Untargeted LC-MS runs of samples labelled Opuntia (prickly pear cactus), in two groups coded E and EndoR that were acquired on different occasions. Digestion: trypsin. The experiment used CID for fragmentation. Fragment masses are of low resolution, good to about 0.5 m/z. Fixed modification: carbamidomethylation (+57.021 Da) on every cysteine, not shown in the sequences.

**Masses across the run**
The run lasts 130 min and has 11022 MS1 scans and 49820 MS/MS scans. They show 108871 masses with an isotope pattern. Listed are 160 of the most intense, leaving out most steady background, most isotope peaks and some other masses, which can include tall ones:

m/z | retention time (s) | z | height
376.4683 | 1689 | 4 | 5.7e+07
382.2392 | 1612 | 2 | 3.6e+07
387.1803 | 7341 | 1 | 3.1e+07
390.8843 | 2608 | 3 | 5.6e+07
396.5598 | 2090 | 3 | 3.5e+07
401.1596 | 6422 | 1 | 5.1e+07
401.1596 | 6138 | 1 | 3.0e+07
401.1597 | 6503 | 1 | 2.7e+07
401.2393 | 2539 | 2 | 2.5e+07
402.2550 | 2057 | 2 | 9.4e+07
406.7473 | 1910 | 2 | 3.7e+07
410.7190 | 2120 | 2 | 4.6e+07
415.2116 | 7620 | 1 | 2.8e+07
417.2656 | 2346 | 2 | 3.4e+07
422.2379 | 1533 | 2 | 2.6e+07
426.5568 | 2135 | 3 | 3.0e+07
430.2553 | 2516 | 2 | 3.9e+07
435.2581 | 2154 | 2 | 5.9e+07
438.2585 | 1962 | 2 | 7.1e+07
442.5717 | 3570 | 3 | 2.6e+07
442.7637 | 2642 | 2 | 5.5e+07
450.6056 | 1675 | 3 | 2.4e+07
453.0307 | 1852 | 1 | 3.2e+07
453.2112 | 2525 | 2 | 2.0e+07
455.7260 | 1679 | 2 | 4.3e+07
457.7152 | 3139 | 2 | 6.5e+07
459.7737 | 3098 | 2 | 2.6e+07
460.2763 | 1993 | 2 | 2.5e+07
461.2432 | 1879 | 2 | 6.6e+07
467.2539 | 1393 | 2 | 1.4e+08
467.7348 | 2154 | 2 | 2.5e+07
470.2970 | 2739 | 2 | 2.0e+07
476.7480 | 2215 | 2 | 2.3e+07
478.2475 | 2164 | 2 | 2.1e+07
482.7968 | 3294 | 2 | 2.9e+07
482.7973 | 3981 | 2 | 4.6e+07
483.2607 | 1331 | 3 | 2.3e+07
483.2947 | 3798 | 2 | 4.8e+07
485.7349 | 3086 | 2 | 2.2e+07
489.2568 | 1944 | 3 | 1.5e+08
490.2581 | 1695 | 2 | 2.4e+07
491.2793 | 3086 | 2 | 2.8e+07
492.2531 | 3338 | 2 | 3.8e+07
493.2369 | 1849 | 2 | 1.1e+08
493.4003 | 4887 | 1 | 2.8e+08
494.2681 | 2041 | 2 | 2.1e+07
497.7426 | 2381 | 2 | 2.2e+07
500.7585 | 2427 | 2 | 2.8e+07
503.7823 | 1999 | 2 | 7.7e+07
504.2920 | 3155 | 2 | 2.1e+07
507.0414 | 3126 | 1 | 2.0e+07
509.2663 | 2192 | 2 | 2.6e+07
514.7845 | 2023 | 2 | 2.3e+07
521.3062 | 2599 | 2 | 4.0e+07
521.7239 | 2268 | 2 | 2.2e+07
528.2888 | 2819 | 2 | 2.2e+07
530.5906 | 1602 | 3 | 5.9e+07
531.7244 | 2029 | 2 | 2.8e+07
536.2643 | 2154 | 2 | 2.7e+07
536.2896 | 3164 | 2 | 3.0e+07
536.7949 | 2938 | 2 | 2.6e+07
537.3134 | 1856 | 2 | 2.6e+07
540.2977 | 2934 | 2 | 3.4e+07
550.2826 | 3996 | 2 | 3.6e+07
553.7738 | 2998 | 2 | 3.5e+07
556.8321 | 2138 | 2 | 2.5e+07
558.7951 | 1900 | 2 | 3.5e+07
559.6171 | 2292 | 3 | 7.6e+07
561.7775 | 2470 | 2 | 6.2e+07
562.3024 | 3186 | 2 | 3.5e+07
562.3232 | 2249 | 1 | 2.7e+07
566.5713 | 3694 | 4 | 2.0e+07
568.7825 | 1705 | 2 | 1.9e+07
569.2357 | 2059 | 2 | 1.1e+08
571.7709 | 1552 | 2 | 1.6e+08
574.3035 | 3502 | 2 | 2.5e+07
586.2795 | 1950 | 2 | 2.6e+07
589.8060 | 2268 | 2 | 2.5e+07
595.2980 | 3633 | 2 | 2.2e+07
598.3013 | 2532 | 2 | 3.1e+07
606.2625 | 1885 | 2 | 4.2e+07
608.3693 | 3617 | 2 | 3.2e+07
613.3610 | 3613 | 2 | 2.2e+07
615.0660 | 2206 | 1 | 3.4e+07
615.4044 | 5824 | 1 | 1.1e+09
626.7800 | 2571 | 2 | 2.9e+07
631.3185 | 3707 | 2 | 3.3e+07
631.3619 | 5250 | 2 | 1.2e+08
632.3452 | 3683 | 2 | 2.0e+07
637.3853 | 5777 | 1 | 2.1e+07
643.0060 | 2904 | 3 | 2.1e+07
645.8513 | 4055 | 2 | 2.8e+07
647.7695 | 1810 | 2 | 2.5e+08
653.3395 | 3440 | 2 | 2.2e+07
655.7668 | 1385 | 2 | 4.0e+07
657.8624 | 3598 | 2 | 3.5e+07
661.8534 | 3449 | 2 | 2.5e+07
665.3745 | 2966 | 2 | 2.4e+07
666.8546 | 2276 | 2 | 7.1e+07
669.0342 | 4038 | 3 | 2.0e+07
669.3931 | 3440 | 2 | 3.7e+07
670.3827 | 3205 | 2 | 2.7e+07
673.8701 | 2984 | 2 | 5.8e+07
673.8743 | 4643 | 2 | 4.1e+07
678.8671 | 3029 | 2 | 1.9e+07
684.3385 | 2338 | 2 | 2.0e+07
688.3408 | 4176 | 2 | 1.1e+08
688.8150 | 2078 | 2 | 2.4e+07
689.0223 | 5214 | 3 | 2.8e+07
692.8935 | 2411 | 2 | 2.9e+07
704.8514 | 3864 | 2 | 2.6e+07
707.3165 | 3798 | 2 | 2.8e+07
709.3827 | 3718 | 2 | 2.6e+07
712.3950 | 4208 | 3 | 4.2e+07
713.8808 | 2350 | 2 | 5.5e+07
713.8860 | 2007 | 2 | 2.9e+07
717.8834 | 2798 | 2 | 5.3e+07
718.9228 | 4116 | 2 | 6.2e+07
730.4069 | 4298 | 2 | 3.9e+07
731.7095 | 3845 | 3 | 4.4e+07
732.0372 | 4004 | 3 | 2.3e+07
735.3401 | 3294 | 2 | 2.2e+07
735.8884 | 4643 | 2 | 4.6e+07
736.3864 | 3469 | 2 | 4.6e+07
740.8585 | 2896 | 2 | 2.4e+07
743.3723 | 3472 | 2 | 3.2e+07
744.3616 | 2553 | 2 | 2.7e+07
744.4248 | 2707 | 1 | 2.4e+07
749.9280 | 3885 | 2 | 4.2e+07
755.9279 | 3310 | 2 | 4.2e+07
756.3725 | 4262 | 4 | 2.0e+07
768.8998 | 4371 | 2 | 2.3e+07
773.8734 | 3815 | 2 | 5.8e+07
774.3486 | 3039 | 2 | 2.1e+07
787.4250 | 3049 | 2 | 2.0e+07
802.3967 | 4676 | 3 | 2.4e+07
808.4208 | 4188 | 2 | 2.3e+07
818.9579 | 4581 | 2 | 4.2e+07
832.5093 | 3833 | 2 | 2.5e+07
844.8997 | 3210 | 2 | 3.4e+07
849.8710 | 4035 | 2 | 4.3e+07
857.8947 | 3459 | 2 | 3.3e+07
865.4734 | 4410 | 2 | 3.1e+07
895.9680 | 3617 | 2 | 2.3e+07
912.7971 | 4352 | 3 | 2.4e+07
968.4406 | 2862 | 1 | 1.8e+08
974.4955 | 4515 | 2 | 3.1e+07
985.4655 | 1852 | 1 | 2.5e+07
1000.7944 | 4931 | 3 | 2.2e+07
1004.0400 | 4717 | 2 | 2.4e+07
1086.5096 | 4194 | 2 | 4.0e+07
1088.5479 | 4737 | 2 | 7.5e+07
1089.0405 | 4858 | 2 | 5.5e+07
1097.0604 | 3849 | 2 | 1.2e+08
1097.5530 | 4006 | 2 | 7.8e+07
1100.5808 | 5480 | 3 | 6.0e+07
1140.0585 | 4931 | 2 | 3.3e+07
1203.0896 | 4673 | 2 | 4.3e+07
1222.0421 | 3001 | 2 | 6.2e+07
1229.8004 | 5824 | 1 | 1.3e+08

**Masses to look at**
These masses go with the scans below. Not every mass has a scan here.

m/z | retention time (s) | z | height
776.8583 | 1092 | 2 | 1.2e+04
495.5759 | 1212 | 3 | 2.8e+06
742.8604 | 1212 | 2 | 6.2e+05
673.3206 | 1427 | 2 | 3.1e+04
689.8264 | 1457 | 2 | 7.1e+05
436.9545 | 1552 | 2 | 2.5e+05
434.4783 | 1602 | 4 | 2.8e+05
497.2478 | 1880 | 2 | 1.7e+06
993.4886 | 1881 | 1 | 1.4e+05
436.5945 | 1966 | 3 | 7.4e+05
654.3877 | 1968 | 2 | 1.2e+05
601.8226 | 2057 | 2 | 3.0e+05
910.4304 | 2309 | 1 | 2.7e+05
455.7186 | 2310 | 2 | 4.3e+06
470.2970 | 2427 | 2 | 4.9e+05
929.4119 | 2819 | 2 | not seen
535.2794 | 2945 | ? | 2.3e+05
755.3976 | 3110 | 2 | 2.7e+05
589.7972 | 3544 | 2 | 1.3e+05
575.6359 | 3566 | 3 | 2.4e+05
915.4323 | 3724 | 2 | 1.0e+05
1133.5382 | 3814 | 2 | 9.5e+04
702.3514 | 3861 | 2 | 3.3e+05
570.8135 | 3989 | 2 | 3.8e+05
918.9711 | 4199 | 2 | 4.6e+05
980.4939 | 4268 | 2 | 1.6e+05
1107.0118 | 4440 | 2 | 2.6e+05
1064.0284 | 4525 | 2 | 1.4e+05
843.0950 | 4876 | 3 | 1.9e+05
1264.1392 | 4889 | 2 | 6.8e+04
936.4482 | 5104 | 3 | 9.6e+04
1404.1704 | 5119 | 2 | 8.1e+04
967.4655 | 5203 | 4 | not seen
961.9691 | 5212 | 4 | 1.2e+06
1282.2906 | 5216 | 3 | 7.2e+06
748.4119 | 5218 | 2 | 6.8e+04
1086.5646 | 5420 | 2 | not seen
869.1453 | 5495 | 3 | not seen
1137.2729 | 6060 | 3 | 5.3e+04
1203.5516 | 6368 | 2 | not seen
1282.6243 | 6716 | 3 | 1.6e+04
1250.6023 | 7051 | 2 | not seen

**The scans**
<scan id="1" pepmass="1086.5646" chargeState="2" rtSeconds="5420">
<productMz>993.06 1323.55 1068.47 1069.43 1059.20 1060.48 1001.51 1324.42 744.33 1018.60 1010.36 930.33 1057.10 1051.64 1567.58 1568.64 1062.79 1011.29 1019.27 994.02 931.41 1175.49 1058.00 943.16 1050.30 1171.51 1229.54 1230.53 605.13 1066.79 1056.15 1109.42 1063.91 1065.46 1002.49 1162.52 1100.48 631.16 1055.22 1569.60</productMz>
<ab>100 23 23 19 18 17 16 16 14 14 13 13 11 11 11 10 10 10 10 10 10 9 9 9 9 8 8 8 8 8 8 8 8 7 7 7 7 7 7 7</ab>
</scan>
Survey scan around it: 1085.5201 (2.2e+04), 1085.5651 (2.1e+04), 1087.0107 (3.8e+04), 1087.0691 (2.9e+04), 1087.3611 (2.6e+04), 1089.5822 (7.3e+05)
What it could be:
- LDFNDPQLEVASVLNQLEK: 0.90
Peaks accounted for: b5 = 605.13 | y5 = 631.16 | y6 = 744.33 | y8 = 930.33 | y8+i = 931.41 | b8 = 943.16 | y9 = 1001.51 | y9+i = 1002.49 | b9-NH3 = 1055.22 | y10 = 1100.48 | b10 = 1171.51 | y11 = 1229.54 | y14 = 1567.58 | y14+i = 1568.64

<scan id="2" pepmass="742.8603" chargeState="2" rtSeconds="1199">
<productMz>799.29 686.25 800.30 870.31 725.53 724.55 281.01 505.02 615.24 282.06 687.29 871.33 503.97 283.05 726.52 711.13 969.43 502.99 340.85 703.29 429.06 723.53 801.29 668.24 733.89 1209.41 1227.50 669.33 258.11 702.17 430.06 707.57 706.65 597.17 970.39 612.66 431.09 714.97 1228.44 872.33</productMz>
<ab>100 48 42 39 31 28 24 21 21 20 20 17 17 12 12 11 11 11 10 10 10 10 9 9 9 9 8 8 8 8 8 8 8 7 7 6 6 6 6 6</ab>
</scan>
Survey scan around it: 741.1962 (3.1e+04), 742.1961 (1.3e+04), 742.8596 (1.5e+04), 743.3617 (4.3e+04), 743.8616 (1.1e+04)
What it could be:
- KEEEVAPPAEEEK: 0.99
Peaks accounted for: b2 = 258.11 | b5-H2O = 597.17 | b5 = 615.24 | b6-H2O = 668.24 | b6 = 686.25 | b6+i = 687.29 | y6 = 702.17 | prec-H2O²⁺ = 733.89 | y7 = 799.29 | y7+i = 800.30 | y8 = 870.31 | y8+i = 871.33 | y9 = 969.43 | y9+i = 970.39 | b11 = 1209.41 | y11 = 1227.50 | y11+i = 1228.44

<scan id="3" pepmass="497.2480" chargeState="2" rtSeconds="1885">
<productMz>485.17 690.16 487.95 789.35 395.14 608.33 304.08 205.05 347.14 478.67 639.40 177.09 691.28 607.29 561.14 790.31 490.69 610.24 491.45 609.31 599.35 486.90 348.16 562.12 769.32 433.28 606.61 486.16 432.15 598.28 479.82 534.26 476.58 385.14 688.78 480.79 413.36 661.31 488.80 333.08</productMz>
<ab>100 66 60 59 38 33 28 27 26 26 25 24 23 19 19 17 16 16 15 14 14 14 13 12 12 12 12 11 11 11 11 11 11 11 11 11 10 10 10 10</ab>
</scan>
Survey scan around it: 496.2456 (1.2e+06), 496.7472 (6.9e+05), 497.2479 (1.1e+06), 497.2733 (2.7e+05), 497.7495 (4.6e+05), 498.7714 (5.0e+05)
What it could be:
- GFVEEVGEK: 0.99
Peaks accounted for: a2 = 177.09 | b2 = 205.05 | b3 = 304.08 | y3 = 333.08 | y7²⁺ = 395.14 | y4 = 432.15 | prec-H2O²⁺ = 487.95 | y5 = 561.14 | b6 = 661.31 | y6 = 690.16 | y6+i = 691.28 | y7 = 789.35 | y7+i = 790.31

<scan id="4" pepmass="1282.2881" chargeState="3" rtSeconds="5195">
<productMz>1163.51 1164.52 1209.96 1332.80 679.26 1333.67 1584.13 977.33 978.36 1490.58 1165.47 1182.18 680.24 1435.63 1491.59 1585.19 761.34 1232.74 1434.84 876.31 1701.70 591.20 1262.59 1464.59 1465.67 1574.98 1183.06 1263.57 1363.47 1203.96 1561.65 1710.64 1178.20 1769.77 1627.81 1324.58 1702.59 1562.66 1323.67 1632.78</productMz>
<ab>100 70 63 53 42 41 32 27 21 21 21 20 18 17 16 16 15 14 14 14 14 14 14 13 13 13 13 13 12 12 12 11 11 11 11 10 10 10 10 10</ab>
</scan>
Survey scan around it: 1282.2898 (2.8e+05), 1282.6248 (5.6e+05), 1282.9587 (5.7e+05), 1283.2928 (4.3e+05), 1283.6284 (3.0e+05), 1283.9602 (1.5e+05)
What it could be:
- VTPQPGVPSEEAGAAVAAESSTGTWTTVWTDGLTSLDR: 0.90
Peaks accounted for: y5 = 591.20 | b7 = 679.26 | b7+i = 680.24 | y7 = 761.34 | y8 = 876.31 | y9 = 977.33 | y9+i = 978.36 | y10 = 1163.51 | y10+i = 1164.52 | y22²⁺ = 1178.20 | b25-H2O²⁺ = 1182.18 | b26-H2O²⁺ = 1232.74 | y11 = 1262.59 | y11+i = 1263.57 | b28-H2O²⁺ = 1332.80 | y12 = 1363.47 | b29²⁺ = 1434.84 | y13 = 1464.59 | y13+i = 1465.67 | b16 = 1490.58 | b17 = 1561.65 | b17+i = 1562.66 | y31²⁺ = 1584.13 | b33²⁺ = 1627.81 | b18 = 1632.78 | y34-NH3²⁺ or y34-H2O²⁺ = 1701.70 | y34²⁺ = 1710.64 | b36-H2O²⁺ or b36-NH3²⁺ = 1769.77

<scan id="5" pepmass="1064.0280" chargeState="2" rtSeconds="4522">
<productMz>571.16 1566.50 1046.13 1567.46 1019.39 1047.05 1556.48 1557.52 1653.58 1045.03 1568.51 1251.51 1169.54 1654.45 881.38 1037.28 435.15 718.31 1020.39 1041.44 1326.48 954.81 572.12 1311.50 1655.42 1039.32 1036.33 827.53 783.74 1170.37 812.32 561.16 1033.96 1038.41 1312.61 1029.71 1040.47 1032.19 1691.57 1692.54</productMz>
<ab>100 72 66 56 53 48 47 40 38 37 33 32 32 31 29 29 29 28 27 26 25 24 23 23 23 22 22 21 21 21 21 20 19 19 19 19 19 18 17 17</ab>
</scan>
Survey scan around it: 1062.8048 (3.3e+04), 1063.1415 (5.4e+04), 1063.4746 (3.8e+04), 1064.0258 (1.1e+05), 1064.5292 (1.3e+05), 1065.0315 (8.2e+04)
What it could be:
- FNIVSPGADMTIYFPPTEK: 0.90
Peaks accounted for: b5 = 561.16 | y5 = 571.16 | y5+i = 572.12 | y6 = 718.31 | y14²⁺ = 783.74 | y15²⁺ = 827.53 | y7 = 881.38 | b10 = 1032.19 | b14 = 1556.48 | b14+i = 1557.52 | y14 = 1566.50 | y14+i = 1567.46 | y15 = 1653.58 | y15+i = 1654.45

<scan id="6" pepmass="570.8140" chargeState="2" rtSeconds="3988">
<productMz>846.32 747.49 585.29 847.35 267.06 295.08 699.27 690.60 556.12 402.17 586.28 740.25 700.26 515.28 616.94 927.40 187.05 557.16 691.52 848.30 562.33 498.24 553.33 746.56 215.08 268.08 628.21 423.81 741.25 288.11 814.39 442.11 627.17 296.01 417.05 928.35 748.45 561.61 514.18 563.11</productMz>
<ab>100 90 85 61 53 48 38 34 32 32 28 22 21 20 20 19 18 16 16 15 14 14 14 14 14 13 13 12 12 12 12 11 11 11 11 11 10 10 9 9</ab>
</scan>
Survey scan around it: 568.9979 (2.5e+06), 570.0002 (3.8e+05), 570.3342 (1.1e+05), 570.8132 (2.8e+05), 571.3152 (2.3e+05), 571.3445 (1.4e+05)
What it could be:
- FFFNPSIIR: 0.99
Peaks accounted for: a2 = 267.06 | y2 = 288.11 | b2 = 295.08 | y7²⁺ = 423.81 | b3 = 442.11 | b4 = 556.12 | prec-H2O²⁺ = 561.61 | y5 = 585.29 | y5+i = 586.28 | y6 = 699.27 | y6+i = 700.26 | b6 = 740.25 | b6+i = 741.25 | y7 = 846.32 | y7+i = 847.35

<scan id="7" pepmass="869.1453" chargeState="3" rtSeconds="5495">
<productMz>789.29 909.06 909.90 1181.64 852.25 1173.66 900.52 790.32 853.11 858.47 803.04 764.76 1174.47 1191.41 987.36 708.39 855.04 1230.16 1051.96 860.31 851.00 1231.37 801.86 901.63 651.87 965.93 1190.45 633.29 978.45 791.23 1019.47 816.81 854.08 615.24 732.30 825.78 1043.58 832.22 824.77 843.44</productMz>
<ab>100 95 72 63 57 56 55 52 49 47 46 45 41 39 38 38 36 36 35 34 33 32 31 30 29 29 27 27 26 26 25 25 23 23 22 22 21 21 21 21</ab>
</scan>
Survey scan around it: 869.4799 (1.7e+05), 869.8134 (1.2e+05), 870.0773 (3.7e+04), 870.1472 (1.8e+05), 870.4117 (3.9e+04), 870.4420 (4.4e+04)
What it could be:
- IGHLGNLNELQLLGCLAGVEMILK: 0.75
- IGHIGNLNELQLLGCLAGVEMILK: 0.15
Leucine and isoleucine cannot be told apart here.
Peaks accounted for (top candidate): y5-H2O = 615.24 | y5 = 633.29 | b12²⁺ = 651.87 | b13²⁺ = 708.39 | y6 = 732.30 | y7 = 789.29 | y7+i = 790.32 | b15²⁺ = 816.81 | y8-NH3 = 843.44 | y8 = 860.31 | b17²⁺ = 909.06 | b19²⁺ = 987.36 | b10-H2O = 1043.58 | b20²⁺ = 1051.96 | b22²⁺ = 1173.66 | y11 = 1190.45 | b23²⁺ = 1230.16

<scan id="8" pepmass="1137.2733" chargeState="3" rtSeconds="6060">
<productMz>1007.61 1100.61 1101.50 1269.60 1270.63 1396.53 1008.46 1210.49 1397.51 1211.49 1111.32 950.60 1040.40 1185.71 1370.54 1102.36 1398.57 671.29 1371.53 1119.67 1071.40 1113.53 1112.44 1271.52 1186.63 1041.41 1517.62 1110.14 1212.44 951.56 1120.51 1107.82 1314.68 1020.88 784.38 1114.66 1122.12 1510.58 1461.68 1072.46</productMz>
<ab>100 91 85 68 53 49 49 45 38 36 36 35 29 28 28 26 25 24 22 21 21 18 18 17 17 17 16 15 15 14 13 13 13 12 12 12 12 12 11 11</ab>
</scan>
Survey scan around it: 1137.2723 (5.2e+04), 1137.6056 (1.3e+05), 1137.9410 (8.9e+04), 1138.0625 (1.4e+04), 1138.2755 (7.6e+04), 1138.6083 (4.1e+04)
What it could be:
- GGLGEQVAASGIAVWNPAFDVTPANLITGIITEK: 0.90
Peaks accounted for: y18²⁺ = 950.60 | y19²⁺ = 1007.61 | b21²⁺ = 1020.88 | b12 = 1040.40 | b12+i = 1041.41 | b22²⁺ = 1071.40 | y20²⁺ = 1100.61 | y10 = 1101.50 | y10+i = 1102.36 | b13 = 1111.32 | b13+i = 1112.44 | b23²⁺ = 1119.67 | y22²⁺ = 1185.71 | b14 = 1210.49 | b14+i = 1211.49 | y12 = 1269.60 | y25²⁺ = 1314.68 | y13 = 1370.54 | y13+i = 1371.53 | b15 = 1396.53 | b15+i = 1397.51 | b16 = 1510.58 | b31²⁺ = 1517.62

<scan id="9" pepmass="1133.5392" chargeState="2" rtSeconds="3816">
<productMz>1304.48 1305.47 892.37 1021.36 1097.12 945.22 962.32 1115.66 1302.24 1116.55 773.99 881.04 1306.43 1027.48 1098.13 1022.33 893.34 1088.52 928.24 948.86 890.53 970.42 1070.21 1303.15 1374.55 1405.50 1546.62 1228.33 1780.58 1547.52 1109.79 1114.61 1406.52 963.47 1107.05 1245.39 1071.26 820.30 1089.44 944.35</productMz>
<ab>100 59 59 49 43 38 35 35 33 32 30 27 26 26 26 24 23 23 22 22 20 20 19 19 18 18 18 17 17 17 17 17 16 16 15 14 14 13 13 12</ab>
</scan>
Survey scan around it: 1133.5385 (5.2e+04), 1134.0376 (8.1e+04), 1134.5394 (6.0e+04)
What it could be:
- VLNCPYNTPSVEPDDLFSAK: 0.90
Peaks accounted for: y16²⁺ = 890.53 | y8 = 892.37 | y8+i = 893.34 | b8-H2O = 944.35 | b8-NH3 = 945.22 | b8 = 962.32 | b8+i = 963.47 | y17²⁺ = 970.42 | y9 = 1021.36 | y9+i = 1022.33 | y18²⁺ = 1027.48 | b11 = 1245.39 | y12 = 1304.48 | y12+i = 1305.47 | b12 = 1374.55 | y13 = 1405.50 | y13+i = 1406.52

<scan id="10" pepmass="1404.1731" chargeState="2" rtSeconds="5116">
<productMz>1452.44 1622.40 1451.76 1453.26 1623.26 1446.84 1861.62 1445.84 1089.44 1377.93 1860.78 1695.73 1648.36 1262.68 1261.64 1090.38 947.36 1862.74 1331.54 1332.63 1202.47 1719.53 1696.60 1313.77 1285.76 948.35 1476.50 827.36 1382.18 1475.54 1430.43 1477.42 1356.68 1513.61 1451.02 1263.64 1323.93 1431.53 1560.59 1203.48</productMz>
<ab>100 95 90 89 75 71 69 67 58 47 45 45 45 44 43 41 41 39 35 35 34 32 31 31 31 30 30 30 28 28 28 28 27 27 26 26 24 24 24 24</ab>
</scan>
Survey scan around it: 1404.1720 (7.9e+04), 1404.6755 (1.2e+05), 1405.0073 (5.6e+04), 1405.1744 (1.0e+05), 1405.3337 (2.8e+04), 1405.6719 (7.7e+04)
What it could be:
- IGVSSFSGPDGPFEVEIFDSTETYVK: 0.60
Peaks accounted for: y7 = 827.36 | b10 = 947.36 | b10+i = 948.35 | y9 = 1089.44 | y9+i = 1090.38 | y10 = 1202.47 | y10+i = 1203.48 | y11 = 1331.54 | y11+i = 1332.63 | y12 = 1430.43 | y12+i = 1431.53 | b15 = 1476.50 | b15+i = 1477.42 | y16 = 1860.78

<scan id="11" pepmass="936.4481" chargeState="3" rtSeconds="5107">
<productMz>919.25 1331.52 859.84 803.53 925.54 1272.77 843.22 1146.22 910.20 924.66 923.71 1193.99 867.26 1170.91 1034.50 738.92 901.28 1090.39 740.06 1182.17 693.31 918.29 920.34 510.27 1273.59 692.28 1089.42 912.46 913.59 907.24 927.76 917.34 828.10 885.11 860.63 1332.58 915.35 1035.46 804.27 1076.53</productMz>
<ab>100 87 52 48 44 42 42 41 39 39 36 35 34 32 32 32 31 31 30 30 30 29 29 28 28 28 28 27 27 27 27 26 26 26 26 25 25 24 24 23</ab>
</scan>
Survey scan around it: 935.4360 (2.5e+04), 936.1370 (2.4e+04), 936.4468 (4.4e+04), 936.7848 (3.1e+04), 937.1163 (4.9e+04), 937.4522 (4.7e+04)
What it could be:
- IGVSSFSGPDGPFEVEIFDSTETYVK: 0.60
Peaks accounted for: y4 = 510.27 | b15²⁺ = 738.92 | b16²⁺ = 803.53 | a9 = 804.27 | b17²⁺ = 859.84 | b20²⁺ = 1034.50 | y9 = 1089.42 | b24-H2O²⁺ = 1272.77 | y11 = 1331.52 | y11+i = 1332.58

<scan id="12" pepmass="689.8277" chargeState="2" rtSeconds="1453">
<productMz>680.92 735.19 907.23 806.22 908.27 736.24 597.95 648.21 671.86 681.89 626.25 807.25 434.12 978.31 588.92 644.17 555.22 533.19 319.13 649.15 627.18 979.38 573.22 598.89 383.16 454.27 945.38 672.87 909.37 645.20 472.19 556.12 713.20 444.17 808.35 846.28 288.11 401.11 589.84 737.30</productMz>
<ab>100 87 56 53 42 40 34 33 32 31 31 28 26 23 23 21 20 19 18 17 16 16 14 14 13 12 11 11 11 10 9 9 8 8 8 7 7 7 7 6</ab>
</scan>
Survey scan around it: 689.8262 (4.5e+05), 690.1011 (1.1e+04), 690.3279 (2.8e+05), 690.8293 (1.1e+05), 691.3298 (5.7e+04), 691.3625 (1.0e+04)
What it could be:
- LASEATASDVDSGR: 0.99
Peaks accounted for: y3 = 319.13 | b4-H2O = 383.16 | b4 = 401.11 | y4 = 434.12 | a5 = 444.17 | y9²⁺ or b5-H2O = 454.27 | b5 = 472.19 | y5 = 533.19 | b6-H2O = 555.22 | b6-H2O+i = 556.12 | b6 = 573.22 | y12²⁺ = 597.95 | b7-H2O = 626.25 | b7-H2O+i = 627.18 | b7 = 644.17 | b7+i = 645.20 | y6 = 648.21 | y6+i = 649.15 | prec-H2O²⁺ = 680.92 | b8-H2O = 713.20 | y7 = 735.19 | y7+i = 736.24 | y8 = 806.22 | y8+i = 807.25 | b9 = 846.28 | y9 = 907.23 | b10 = 945.38 | y10 = 978.31 | y10+i = 979.38

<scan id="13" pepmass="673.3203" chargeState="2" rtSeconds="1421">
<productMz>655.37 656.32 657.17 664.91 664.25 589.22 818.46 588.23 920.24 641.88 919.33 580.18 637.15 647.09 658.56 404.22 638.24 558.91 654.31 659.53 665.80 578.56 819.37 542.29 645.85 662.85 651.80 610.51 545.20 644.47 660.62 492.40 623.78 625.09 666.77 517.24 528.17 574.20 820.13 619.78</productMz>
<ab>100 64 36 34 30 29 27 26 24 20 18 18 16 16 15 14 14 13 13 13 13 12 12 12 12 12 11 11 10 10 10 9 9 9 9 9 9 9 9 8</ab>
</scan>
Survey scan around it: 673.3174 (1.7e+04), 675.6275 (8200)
What it could be:
- VAAGQTGEDLGGDR: 0.90
Peaks accounted for: y4 = 404.22 | y5 = 517.24 | b6 = 528.17 | prec-H2O²⁺ = 664.25 | y8 = 818.46 | y8+i = 819.37 | y9 = 919.33

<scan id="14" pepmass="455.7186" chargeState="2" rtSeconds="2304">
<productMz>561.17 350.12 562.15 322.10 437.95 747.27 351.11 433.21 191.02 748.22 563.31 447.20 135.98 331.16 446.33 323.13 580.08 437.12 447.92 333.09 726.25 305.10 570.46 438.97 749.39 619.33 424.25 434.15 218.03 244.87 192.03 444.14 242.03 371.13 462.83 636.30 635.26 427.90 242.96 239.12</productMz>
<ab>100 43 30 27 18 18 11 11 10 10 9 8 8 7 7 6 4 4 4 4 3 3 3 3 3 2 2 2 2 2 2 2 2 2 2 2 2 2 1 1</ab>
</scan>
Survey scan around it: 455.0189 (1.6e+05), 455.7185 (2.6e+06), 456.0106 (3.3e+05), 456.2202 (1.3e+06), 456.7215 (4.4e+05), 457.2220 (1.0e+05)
What it could be:
- YWDDLAK: 0.99
Peaks accounted for: y2 = 218.03 | a2 = 322.10 | y3 = 331.16 | b2-NH3 = 333.09 | b2 = 350.12 | b2+i = 351.11 | a3 = 437.12 | y4 = 446.33 | y5 = 561.17 | y5+i = 562.15 | b4 = 580.08 | y6 = 747.27 | y6+i = 748.22

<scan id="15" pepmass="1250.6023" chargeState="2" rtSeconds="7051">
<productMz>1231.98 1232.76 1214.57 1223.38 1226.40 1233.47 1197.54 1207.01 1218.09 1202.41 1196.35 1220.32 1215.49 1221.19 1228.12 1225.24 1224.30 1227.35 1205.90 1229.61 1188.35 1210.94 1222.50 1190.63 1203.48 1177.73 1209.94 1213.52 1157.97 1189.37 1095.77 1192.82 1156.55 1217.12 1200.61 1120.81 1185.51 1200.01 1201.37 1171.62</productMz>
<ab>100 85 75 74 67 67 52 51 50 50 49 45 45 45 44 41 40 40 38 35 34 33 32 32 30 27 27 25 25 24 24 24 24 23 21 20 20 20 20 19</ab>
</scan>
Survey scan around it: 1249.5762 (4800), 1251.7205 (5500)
What it could be: not identified

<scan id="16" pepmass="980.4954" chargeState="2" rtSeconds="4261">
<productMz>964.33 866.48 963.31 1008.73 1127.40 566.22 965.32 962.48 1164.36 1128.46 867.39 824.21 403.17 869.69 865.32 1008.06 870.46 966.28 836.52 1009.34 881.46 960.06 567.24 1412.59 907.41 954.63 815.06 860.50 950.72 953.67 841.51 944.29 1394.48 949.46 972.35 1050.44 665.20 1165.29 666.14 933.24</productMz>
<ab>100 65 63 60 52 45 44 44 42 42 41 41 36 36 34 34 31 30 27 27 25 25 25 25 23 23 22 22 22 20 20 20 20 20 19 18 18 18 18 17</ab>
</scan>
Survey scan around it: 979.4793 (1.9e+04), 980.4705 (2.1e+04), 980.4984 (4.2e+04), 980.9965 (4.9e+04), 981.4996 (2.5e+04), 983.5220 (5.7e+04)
What it could be:
- ISISFGDLYGNQVYVER: 0.99
Peaks accounted for: y3 = 403.17 | y4 = 566.22 | y5 = 665.20 | y14-H2O²⁺ = 815.06 | y14²⁺ = 824.21 | y7 = 907.41 | y8 = 964.33 | y8+i = 965.32 | y9 = 1127.40 | y9+i = 1128.46 | b13 = 1394.48 | y12 = 1412.59

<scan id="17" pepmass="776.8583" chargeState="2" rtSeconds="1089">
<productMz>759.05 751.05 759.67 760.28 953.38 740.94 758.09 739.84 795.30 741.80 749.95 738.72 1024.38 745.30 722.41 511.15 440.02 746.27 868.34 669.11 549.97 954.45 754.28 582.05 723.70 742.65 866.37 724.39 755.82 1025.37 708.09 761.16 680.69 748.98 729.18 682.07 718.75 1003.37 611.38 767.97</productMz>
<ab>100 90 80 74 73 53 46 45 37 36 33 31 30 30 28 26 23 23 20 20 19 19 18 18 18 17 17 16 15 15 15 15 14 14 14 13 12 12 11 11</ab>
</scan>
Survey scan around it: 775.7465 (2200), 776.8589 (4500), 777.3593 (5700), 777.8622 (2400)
What it could be:
- EQEAAASASSASASASK: 0.90
Peaks accounted for: b4-H2O = 440.02 | b5-H2O = 511.15 | b7-H2O = 669.11 | prec-H2O²⁺ = 767.97 | y9 = 795.30 | y10 = 866.37 | y11 = 953.38 | y11+i = 954.45 | b11 = 1003.37 | y12 = 1024.38 | y12+i = 1025.37

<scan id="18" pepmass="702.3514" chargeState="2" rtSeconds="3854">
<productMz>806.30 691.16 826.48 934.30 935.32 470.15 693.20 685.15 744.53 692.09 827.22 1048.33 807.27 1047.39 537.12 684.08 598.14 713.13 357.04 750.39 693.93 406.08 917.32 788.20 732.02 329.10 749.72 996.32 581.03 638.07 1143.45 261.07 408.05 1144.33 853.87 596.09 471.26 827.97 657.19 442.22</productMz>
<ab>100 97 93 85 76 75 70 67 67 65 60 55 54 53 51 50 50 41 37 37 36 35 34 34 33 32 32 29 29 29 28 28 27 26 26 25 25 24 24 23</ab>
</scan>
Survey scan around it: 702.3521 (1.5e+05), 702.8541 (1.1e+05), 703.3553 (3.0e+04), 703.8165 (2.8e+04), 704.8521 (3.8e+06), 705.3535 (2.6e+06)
What it could be:
- GADILQDPWFNK: 0.99
Peaks accounted for: y2 = 261.07 | a4 = 329.10 | b4 = 357.04 | y3 = 408.05 | a5 = 442.22 | b5 = 470.15 | b5+i = 471.26 | y9²⁺ or b6-NH3 = 581.03 | b6 = 598.14 | y10²⁺ = 638.07 | y5 = 691.16 | prec-H2O²⁺ = 693.20 | b7 = 713.13 | y6 = 806.30 | y6+i = 807.27 | y7 = 934.30 | b9 = 996.32 | y8 = 1047.39 | b10 = 1143.45 | b10+i = 1144.33

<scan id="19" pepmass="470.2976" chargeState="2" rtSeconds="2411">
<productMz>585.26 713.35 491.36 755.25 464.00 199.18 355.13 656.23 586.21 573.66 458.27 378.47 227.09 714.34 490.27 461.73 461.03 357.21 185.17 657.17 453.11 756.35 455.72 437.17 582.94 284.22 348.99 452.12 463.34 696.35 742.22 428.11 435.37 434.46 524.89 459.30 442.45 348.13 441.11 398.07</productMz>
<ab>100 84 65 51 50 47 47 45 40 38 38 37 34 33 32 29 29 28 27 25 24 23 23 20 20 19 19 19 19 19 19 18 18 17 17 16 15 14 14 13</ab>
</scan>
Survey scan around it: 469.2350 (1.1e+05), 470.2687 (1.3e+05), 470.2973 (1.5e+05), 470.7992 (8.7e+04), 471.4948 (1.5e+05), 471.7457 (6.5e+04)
What it could be:
- LLQPIIDK: 0.85
Peaks accounted for: a2 = 199.18 | b2 = 227.09 | b3 = 355.13 | y6²⁺ or y3-H2O = 357.21 | b4 = 452.12 | prec-H2O²⁺ = 461.03 | y5 = 585.26 | y5+i = 586.21 | y6-NH3 = 696.35 | y6 = 713.35 | y6+i = 714.34

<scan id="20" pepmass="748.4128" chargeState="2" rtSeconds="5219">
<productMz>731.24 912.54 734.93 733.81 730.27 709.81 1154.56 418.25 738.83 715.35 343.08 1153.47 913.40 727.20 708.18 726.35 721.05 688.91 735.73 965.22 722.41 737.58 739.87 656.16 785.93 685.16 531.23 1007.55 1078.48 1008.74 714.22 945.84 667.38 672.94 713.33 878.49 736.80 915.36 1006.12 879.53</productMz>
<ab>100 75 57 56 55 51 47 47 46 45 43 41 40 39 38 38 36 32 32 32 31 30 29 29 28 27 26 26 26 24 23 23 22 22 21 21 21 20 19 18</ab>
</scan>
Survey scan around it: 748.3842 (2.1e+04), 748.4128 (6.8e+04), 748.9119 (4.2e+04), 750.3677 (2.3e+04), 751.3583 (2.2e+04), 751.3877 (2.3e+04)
What it could be:
- NDIFQYLALSLAK: 0.99
Peaks accounted for: b3 = 343.08 | y4 = 418.25 | y5 = 531.23 | y7 = 715.35 | y8 = 878.49 | b8 = 965.22 | b9 = 1078.48 | y10 = 1153.47

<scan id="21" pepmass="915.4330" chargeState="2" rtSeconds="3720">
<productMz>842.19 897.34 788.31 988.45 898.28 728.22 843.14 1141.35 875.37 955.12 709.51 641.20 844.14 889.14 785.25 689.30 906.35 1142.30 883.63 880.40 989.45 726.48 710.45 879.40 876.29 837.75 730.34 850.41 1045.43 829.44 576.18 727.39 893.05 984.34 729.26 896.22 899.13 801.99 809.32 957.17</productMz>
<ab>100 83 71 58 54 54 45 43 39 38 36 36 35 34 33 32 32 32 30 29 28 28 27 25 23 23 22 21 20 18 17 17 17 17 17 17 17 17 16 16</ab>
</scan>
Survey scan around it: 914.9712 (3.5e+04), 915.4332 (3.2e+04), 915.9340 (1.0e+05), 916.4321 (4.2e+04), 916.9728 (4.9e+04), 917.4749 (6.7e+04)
What it could be:
- VIAEYIWIGGSGM(ox)DM(ox)R: 0.99
Peaks accounted for: b5 = 576.18 | y5 = 641.20 | b6 = 689.30 | y12²⁺ = 709.51 | y6 = 728.22 | y6+i = 729.26 | y7 = 785.25 | y14²⁺ = 809.32 | y8 = 842.19 | y8+i = 843.14 | b7 = 875.37 | b7+i = 876.29 | prec-H2O²⁺ = 906.35 | y9 = 955.12 | b8 = 988.45 | b8+i = 989.45 | b9 = 1045.43 | y10 = 1141.35 | y10+i = 1142.30

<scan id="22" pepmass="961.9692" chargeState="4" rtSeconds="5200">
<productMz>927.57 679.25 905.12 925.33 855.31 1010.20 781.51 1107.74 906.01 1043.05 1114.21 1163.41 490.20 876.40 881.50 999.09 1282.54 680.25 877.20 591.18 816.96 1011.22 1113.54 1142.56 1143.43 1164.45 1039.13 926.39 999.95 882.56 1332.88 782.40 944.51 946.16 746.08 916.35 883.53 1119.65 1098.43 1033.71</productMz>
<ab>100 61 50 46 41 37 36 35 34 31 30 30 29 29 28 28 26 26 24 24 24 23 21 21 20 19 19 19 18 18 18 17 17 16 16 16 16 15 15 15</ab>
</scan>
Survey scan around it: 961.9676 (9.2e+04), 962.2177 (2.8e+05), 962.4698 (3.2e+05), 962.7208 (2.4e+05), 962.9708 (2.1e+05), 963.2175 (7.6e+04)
Same neutral mass as scan 4, in a different charge state and at about the same time. Recurring here: that scan's b7, y5, y8 and y10.
What it could be:
- VTPQPGVPSEEAGAAVAAESSTGTWTTVWTDGLTSLDR: 0.60
Peaks accounted for: y4 = 490.20 | y5 = 591.18 | b7 = 679.25 | b7+i = 680.25 | b17²⁺ = 781.51 | b18²⁺ or y14-H2O²⁺ = 816.96 | y8 = 876.40 | b19²⁺ = 881.50 | y16²⁺ = 905.12 | b20²⁺ = 925.33 | y18²⁺ = 999.09 | b22-H2O²⁺ = 1010.20 | y21²⁺ = 1142.56 | y10 = 1163.41 | y10+i = 1164.45

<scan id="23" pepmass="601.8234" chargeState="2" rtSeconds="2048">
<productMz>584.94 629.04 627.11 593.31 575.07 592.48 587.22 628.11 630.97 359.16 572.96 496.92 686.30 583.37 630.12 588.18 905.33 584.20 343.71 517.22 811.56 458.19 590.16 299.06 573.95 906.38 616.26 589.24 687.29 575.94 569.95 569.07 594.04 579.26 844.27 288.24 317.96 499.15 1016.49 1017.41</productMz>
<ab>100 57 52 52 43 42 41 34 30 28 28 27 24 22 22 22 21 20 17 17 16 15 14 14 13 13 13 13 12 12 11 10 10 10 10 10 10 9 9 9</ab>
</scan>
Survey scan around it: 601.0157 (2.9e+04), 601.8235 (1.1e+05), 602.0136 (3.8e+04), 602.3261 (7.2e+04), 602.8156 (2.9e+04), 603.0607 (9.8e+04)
What it could be:
- VSDSQVEVAIR: 0.99
Peaks accounted for: y2 = 288.24 | y6²⁺ = 343.71 | y3 = 359.16 | y4 = 458.19 | b5-H2O = 499.15 | b5 = 517.22 | y5 = 587.22 | prec-H2O²⁺ = 592.48 | b6 = 616.26 | y6 = 686.30 | y6+i = 687.29 | b8 = 844.27 | y9 = 1016.49

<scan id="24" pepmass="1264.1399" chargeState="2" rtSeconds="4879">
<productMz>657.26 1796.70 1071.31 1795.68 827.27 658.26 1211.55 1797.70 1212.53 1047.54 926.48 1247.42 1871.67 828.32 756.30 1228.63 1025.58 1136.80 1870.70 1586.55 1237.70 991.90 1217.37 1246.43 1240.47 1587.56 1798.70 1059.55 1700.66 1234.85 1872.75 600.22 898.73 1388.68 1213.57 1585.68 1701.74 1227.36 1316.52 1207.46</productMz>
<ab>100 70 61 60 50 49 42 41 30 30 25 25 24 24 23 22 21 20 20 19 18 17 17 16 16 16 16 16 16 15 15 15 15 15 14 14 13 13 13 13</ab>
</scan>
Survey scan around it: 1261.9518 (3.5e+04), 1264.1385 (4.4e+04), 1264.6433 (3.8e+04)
What it could be:
- APSMPFTPGMEAVGEVVAVGPGLTGR: 0.90
Peaks accounted for: y6 = 600.22 | y7 = 657.26 | y7+i = 658.26 | y8 = 756.30 | y9 = 827.27 | y9+i = 828.32 | y19²⁺ = 898.73 | y10 = 926.48 | y11 = 1025.58 | y22²⁺ = 1071.31 | y23²⁺ = 1136.80 | y13 = 1211.55 | y13+i = 1212.53 | b12 = 1217.37 | y25²⁺ = 1228.63 | b13 = 1316.52 | b17 = 1700.66 | b17+i = 1701.74 | y19 = 1795.68 | y19+i = 1796.70 | b19 = 1870.70 | b19+i = 1871.67

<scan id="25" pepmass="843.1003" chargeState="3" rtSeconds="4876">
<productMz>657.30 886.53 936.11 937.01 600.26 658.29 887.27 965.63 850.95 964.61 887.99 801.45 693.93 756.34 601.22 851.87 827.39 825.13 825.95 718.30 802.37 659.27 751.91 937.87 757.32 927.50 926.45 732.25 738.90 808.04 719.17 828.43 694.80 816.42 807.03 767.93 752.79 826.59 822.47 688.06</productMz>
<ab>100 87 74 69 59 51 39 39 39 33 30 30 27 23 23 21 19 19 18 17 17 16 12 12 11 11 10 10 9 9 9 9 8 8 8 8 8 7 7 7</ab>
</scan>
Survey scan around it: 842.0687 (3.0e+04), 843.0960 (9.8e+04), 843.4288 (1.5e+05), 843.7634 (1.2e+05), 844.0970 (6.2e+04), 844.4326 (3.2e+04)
The same neutral mass as scan 24, at another charge and at about the same time. Shared peaks include scan 24's y6, y7, y8, y9 and y10.
What it could be:
- APSMPFTPGMEAVGEVVAVGPGLTGR: 0.90
Peaks accounted for: y6 = 600.26 | y6+i = 601.22 | y7 = 657.30 | y7+i = 658.29 | b7 = 732.25 | b15²⁺ = 751.91 | y8 = 756.34 | y8+i = 757.32 | b16²⁺ = 801.45 | y9 = 827.39 | y9+i = 828.43 | b17²⁺ = 850.95 | b18²⁺ = 886.53 | y10 = 926.45 | b19²⁺ = 936.11 | b20²⁺ = 964.61

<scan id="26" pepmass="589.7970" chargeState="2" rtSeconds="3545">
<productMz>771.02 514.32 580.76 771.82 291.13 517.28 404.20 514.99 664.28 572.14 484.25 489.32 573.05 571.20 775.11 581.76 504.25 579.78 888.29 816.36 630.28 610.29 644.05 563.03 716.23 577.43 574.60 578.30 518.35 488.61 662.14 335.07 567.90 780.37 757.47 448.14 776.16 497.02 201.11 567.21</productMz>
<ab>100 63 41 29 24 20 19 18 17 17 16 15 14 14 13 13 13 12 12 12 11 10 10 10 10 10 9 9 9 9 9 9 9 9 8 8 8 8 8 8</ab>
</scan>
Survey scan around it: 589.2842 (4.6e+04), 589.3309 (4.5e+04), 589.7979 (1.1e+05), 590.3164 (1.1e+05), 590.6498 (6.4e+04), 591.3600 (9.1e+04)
What it could be:
- DSCWLIISGK: 0.99
Peaks accounted for: y3 = 291.13 | a3 = 335.07 | y4 = 404.20 | y8²⁺ = 488.61 | y5 = 517.28 | y5+i = 518.35 | prec-H2O²⁺ = 580.76 | y6 = 630.28 | b5-H2O = 644.05 | b5 = 662.14 | b6 = 775.11 | b6+i = 776.16 | y7 = 816.36 | b7 = 888.29

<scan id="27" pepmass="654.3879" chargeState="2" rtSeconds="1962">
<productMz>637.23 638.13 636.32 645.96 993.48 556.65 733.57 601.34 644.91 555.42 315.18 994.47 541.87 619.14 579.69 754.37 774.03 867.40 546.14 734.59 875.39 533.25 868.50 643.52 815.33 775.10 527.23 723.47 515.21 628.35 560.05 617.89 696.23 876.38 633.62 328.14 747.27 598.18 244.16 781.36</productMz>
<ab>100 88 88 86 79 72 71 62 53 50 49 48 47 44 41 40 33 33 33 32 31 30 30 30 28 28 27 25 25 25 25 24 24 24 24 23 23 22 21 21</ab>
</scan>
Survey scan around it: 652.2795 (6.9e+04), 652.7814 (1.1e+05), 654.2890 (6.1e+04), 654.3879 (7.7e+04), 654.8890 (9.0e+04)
What it could be:
- VVEIIARPDAPK: 0.99
Peaks accounted for: y2 = 244.16 | y3 = 315.18 | b3 = 328.14 | y5 = 527.23 | y10²⁺ = 555.42 | y7 = 754.37 | b7 = 781.36 | y8 = 867.40 | b9 = 993.48 | b9+i = 994.47

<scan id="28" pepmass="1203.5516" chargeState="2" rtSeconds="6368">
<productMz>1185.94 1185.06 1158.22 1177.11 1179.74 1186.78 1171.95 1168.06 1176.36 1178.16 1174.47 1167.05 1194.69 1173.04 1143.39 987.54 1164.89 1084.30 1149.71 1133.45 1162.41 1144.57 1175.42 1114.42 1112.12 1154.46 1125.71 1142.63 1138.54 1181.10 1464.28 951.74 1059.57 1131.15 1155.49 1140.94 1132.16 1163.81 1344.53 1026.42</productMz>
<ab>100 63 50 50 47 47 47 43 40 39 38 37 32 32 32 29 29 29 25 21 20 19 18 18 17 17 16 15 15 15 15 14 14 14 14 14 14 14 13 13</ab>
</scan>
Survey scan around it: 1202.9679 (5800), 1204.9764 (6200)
What it could be:
- ETVQECVSEFISFITSEASDK: 0.55
- HSIGGGSSENAKDDESVGSSSSRR: 0.05
More than one sequence is compatible with the scan.
Peaks accounted for (top candidate): prec-H2O²⁺ = 1194.69 | y12 = 1344.53

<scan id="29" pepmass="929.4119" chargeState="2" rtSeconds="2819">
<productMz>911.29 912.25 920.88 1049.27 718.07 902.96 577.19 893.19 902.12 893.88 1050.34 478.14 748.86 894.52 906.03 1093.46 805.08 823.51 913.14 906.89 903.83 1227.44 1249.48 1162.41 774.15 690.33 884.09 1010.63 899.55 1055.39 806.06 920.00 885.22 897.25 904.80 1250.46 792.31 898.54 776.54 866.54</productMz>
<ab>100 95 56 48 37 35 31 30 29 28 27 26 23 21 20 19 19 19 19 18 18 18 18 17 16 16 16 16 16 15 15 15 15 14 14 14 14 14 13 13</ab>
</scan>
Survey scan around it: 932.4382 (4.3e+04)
What it could be:
- QEYSTSIDEDIVNCGK: 0.90
Peaks accounted for: y4 = 478.14 | y5 = 577.19 | y6 = 690.33 | b7-NH3 = 792.31 | y9 = 1049.27 | y9+i = 1050.34 | y10 = 1162.41 | y11 = 1249.48 | y11+i = 1250.46

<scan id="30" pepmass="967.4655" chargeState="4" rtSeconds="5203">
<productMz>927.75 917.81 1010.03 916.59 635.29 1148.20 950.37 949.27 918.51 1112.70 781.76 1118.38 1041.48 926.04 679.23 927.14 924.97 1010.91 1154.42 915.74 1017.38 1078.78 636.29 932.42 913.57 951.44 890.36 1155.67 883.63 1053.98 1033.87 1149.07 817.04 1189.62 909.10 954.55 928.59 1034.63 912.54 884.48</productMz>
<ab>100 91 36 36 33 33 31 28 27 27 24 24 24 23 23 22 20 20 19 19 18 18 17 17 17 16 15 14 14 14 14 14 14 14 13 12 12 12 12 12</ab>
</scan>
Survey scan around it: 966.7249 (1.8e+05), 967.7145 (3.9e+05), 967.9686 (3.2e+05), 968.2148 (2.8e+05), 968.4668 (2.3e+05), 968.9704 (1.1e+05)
What it could be:
- VTPQPGVPSEEAGAAVAAESSTGTWTTVWTDGLTSLDR + a sodium ion in place of a proton (+21.982 Da) (site open): 0.40
Peaks accounted for: b7 = 679.23 | b20²⁺ = 924.97 | b22-H2O²⁺ or y18²⁺ = 1010.03 | y19²⁺ = 1053.98 | y20²⁺ = 1118.38

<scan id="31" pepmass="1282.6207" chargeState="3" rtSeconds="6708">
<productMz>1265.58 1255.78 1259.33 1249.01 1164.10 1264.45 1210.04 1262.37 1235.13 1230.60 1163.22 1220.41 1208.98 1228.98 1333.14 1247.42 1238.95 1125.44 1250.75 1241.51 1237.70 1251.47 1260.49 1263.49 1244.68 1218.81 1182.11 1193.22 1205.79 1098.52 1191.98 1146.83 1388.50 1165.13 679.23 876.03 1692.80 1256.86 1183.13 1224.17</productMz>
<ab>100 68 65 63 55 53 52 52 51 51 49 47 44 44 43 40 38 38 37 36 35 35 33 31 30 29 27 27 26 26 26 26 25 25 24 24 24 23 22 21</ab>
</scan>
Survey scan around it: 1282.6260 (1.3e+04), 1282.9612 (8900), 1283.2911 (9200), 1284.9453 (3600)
What it could be:
- VTPQPGVPSEEAGAAVAAESSTGTWTTVWTDGLTSLDR via the M+1 peak: 0.40
Peaks accounted for: b7 = 679.23 | b25-H2O²⁺ = 1182.11 | y23-H2O²⁺ = 1218.81 | b26²⁺ = 1241.51 | y11-H2O = 1244.68

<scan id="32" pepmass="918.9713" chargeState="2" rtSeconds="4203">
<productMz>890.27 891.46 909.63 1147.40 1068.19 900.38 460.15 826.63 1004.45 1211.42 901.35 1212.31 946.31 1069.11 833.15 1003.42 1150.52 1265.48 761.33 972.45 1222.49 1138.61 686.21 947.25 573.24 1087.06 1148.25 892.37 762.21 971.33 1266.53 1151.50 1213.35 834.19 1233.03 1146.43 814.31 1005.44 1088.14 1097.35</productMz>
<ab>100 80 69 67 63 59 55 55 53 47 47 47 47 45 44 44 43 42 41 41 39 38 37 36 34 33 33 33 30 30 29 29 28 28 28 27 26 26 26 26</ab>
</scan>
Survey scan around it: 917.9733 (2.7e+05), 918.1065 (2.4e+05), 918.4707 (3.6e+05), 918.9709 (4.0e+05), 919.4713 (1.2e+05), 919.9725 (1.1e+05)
What it could be:
- AIEEGADFIETDILATK via the M+1 peak: 0.90
Peaks accounted for: b7 = 686.21 | y7 = 761.33 | b8 = 833.15 | b8+i = 834.19 | y8 = 890.27 | prec-H2O²⁺ = 909.63 | b9 = 946.31 | b9+i = 947.25 | y9 = 1003.42 | y10 = 1150.52 | y10+i = 1151.50 | y11 = 1265.48 | y11+i = 1266.53

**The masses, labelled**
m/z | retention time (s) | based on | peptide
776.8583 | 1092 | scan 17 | EQEAAASASSASASASK
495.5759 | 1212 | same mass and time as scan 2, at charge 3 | KEEEVAPPAEEEK
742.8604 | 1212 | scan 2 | KEEEVAPPAEEEK
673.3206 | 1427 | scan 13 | VAAGQTGEDLGGDR
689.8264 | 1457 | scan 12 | LASEATASDVDSGR
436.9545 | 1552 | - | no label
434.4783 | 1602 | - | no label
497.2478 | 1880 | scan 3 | GFVEEVGEK
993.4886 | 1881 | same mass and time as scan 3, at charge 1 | GFVEEVGEK
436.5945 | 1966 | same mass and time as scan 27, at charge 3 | VVEIIARPDAPK
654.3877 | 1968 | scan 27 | VVEIIARPDAPK
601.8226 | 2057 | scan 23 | VSDSQVEVAIR
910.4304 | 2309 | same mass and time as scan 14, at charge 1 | YWDDLAK
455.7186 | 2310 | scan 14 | YWDDLAK
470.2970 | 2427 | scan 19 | LLQPIIDK
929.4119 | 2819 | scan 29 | QEYSTSIDEDIVNCGK
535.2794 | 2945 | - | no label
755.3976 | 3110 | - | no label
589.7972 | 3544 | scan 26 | DSCWLIISGK
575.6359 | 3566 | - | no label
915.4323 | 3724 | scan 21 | VIAEYIWIGGSGM(ox)DM(ox)R
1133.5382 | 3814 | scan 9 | VLNCPYNTPSVEPDDLFSAK
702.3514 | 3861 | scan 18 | GADILQDPWFNK
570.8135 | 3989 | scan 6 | FFFNPSIIR
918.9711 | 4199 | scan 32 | AIEEGADFIETDILATK via the M+1 peak
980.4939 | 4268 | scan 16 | ISISFGDLYGNQVYVER
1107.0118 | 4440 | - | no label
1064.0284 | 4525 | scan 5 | FNIVSPGADMTIYFPPTEK
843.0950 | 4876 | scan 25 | APSMPFTPGMEAVGEVVAVGPGLTGR
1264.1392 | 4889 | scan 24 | APSMPFTPGMEAVGEVVAVGPGLTGR
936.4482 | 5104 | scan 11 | IGVSSFSGPDGPFEVEIFDSTETYVK (uncertain)
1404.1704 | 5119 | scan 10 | IGVSSFSGPDGPFEVEIFDSTETYVK (uncertain)
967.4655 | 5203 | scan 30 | VTPQPGVPSEEAGAAVAAESSTGTWTTVWTDGLTSLDR and a sodium ion in place of a proton (+21.982 Da), position not fixed by the fragments (only a guess)
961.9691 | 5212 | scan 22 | VTPQPGVPSEEAGAAVAAESSTGTWTTVWTDGLTSLDR (uncertain)
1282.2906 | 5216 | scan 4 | VTPQPGVPSEEAGAAVAAESSTGTWTTVWTDGLTSLDR
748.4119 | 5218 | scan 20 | NDIFQYLALSLAK
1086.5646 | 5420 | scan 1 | LDFNDPQLEVASVLNQLEK
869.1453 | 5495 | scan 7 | IGHLGNLNELQLLGCLAGVEMILK (I or L uncertain)
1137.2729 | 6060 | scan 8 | GGLGEQVAASGIAVWNPAFDVTPANLITGIITEK
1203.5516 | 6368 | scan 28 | ETVQECVSEFISFITSEASDK (uncertain)
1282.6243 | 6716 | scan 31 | VTPQPGVPSEEAGAAVAAESSTGTWTTVWTDGLTSLDR via the M+1 peak (only a guess)
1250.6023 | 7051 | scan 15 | no label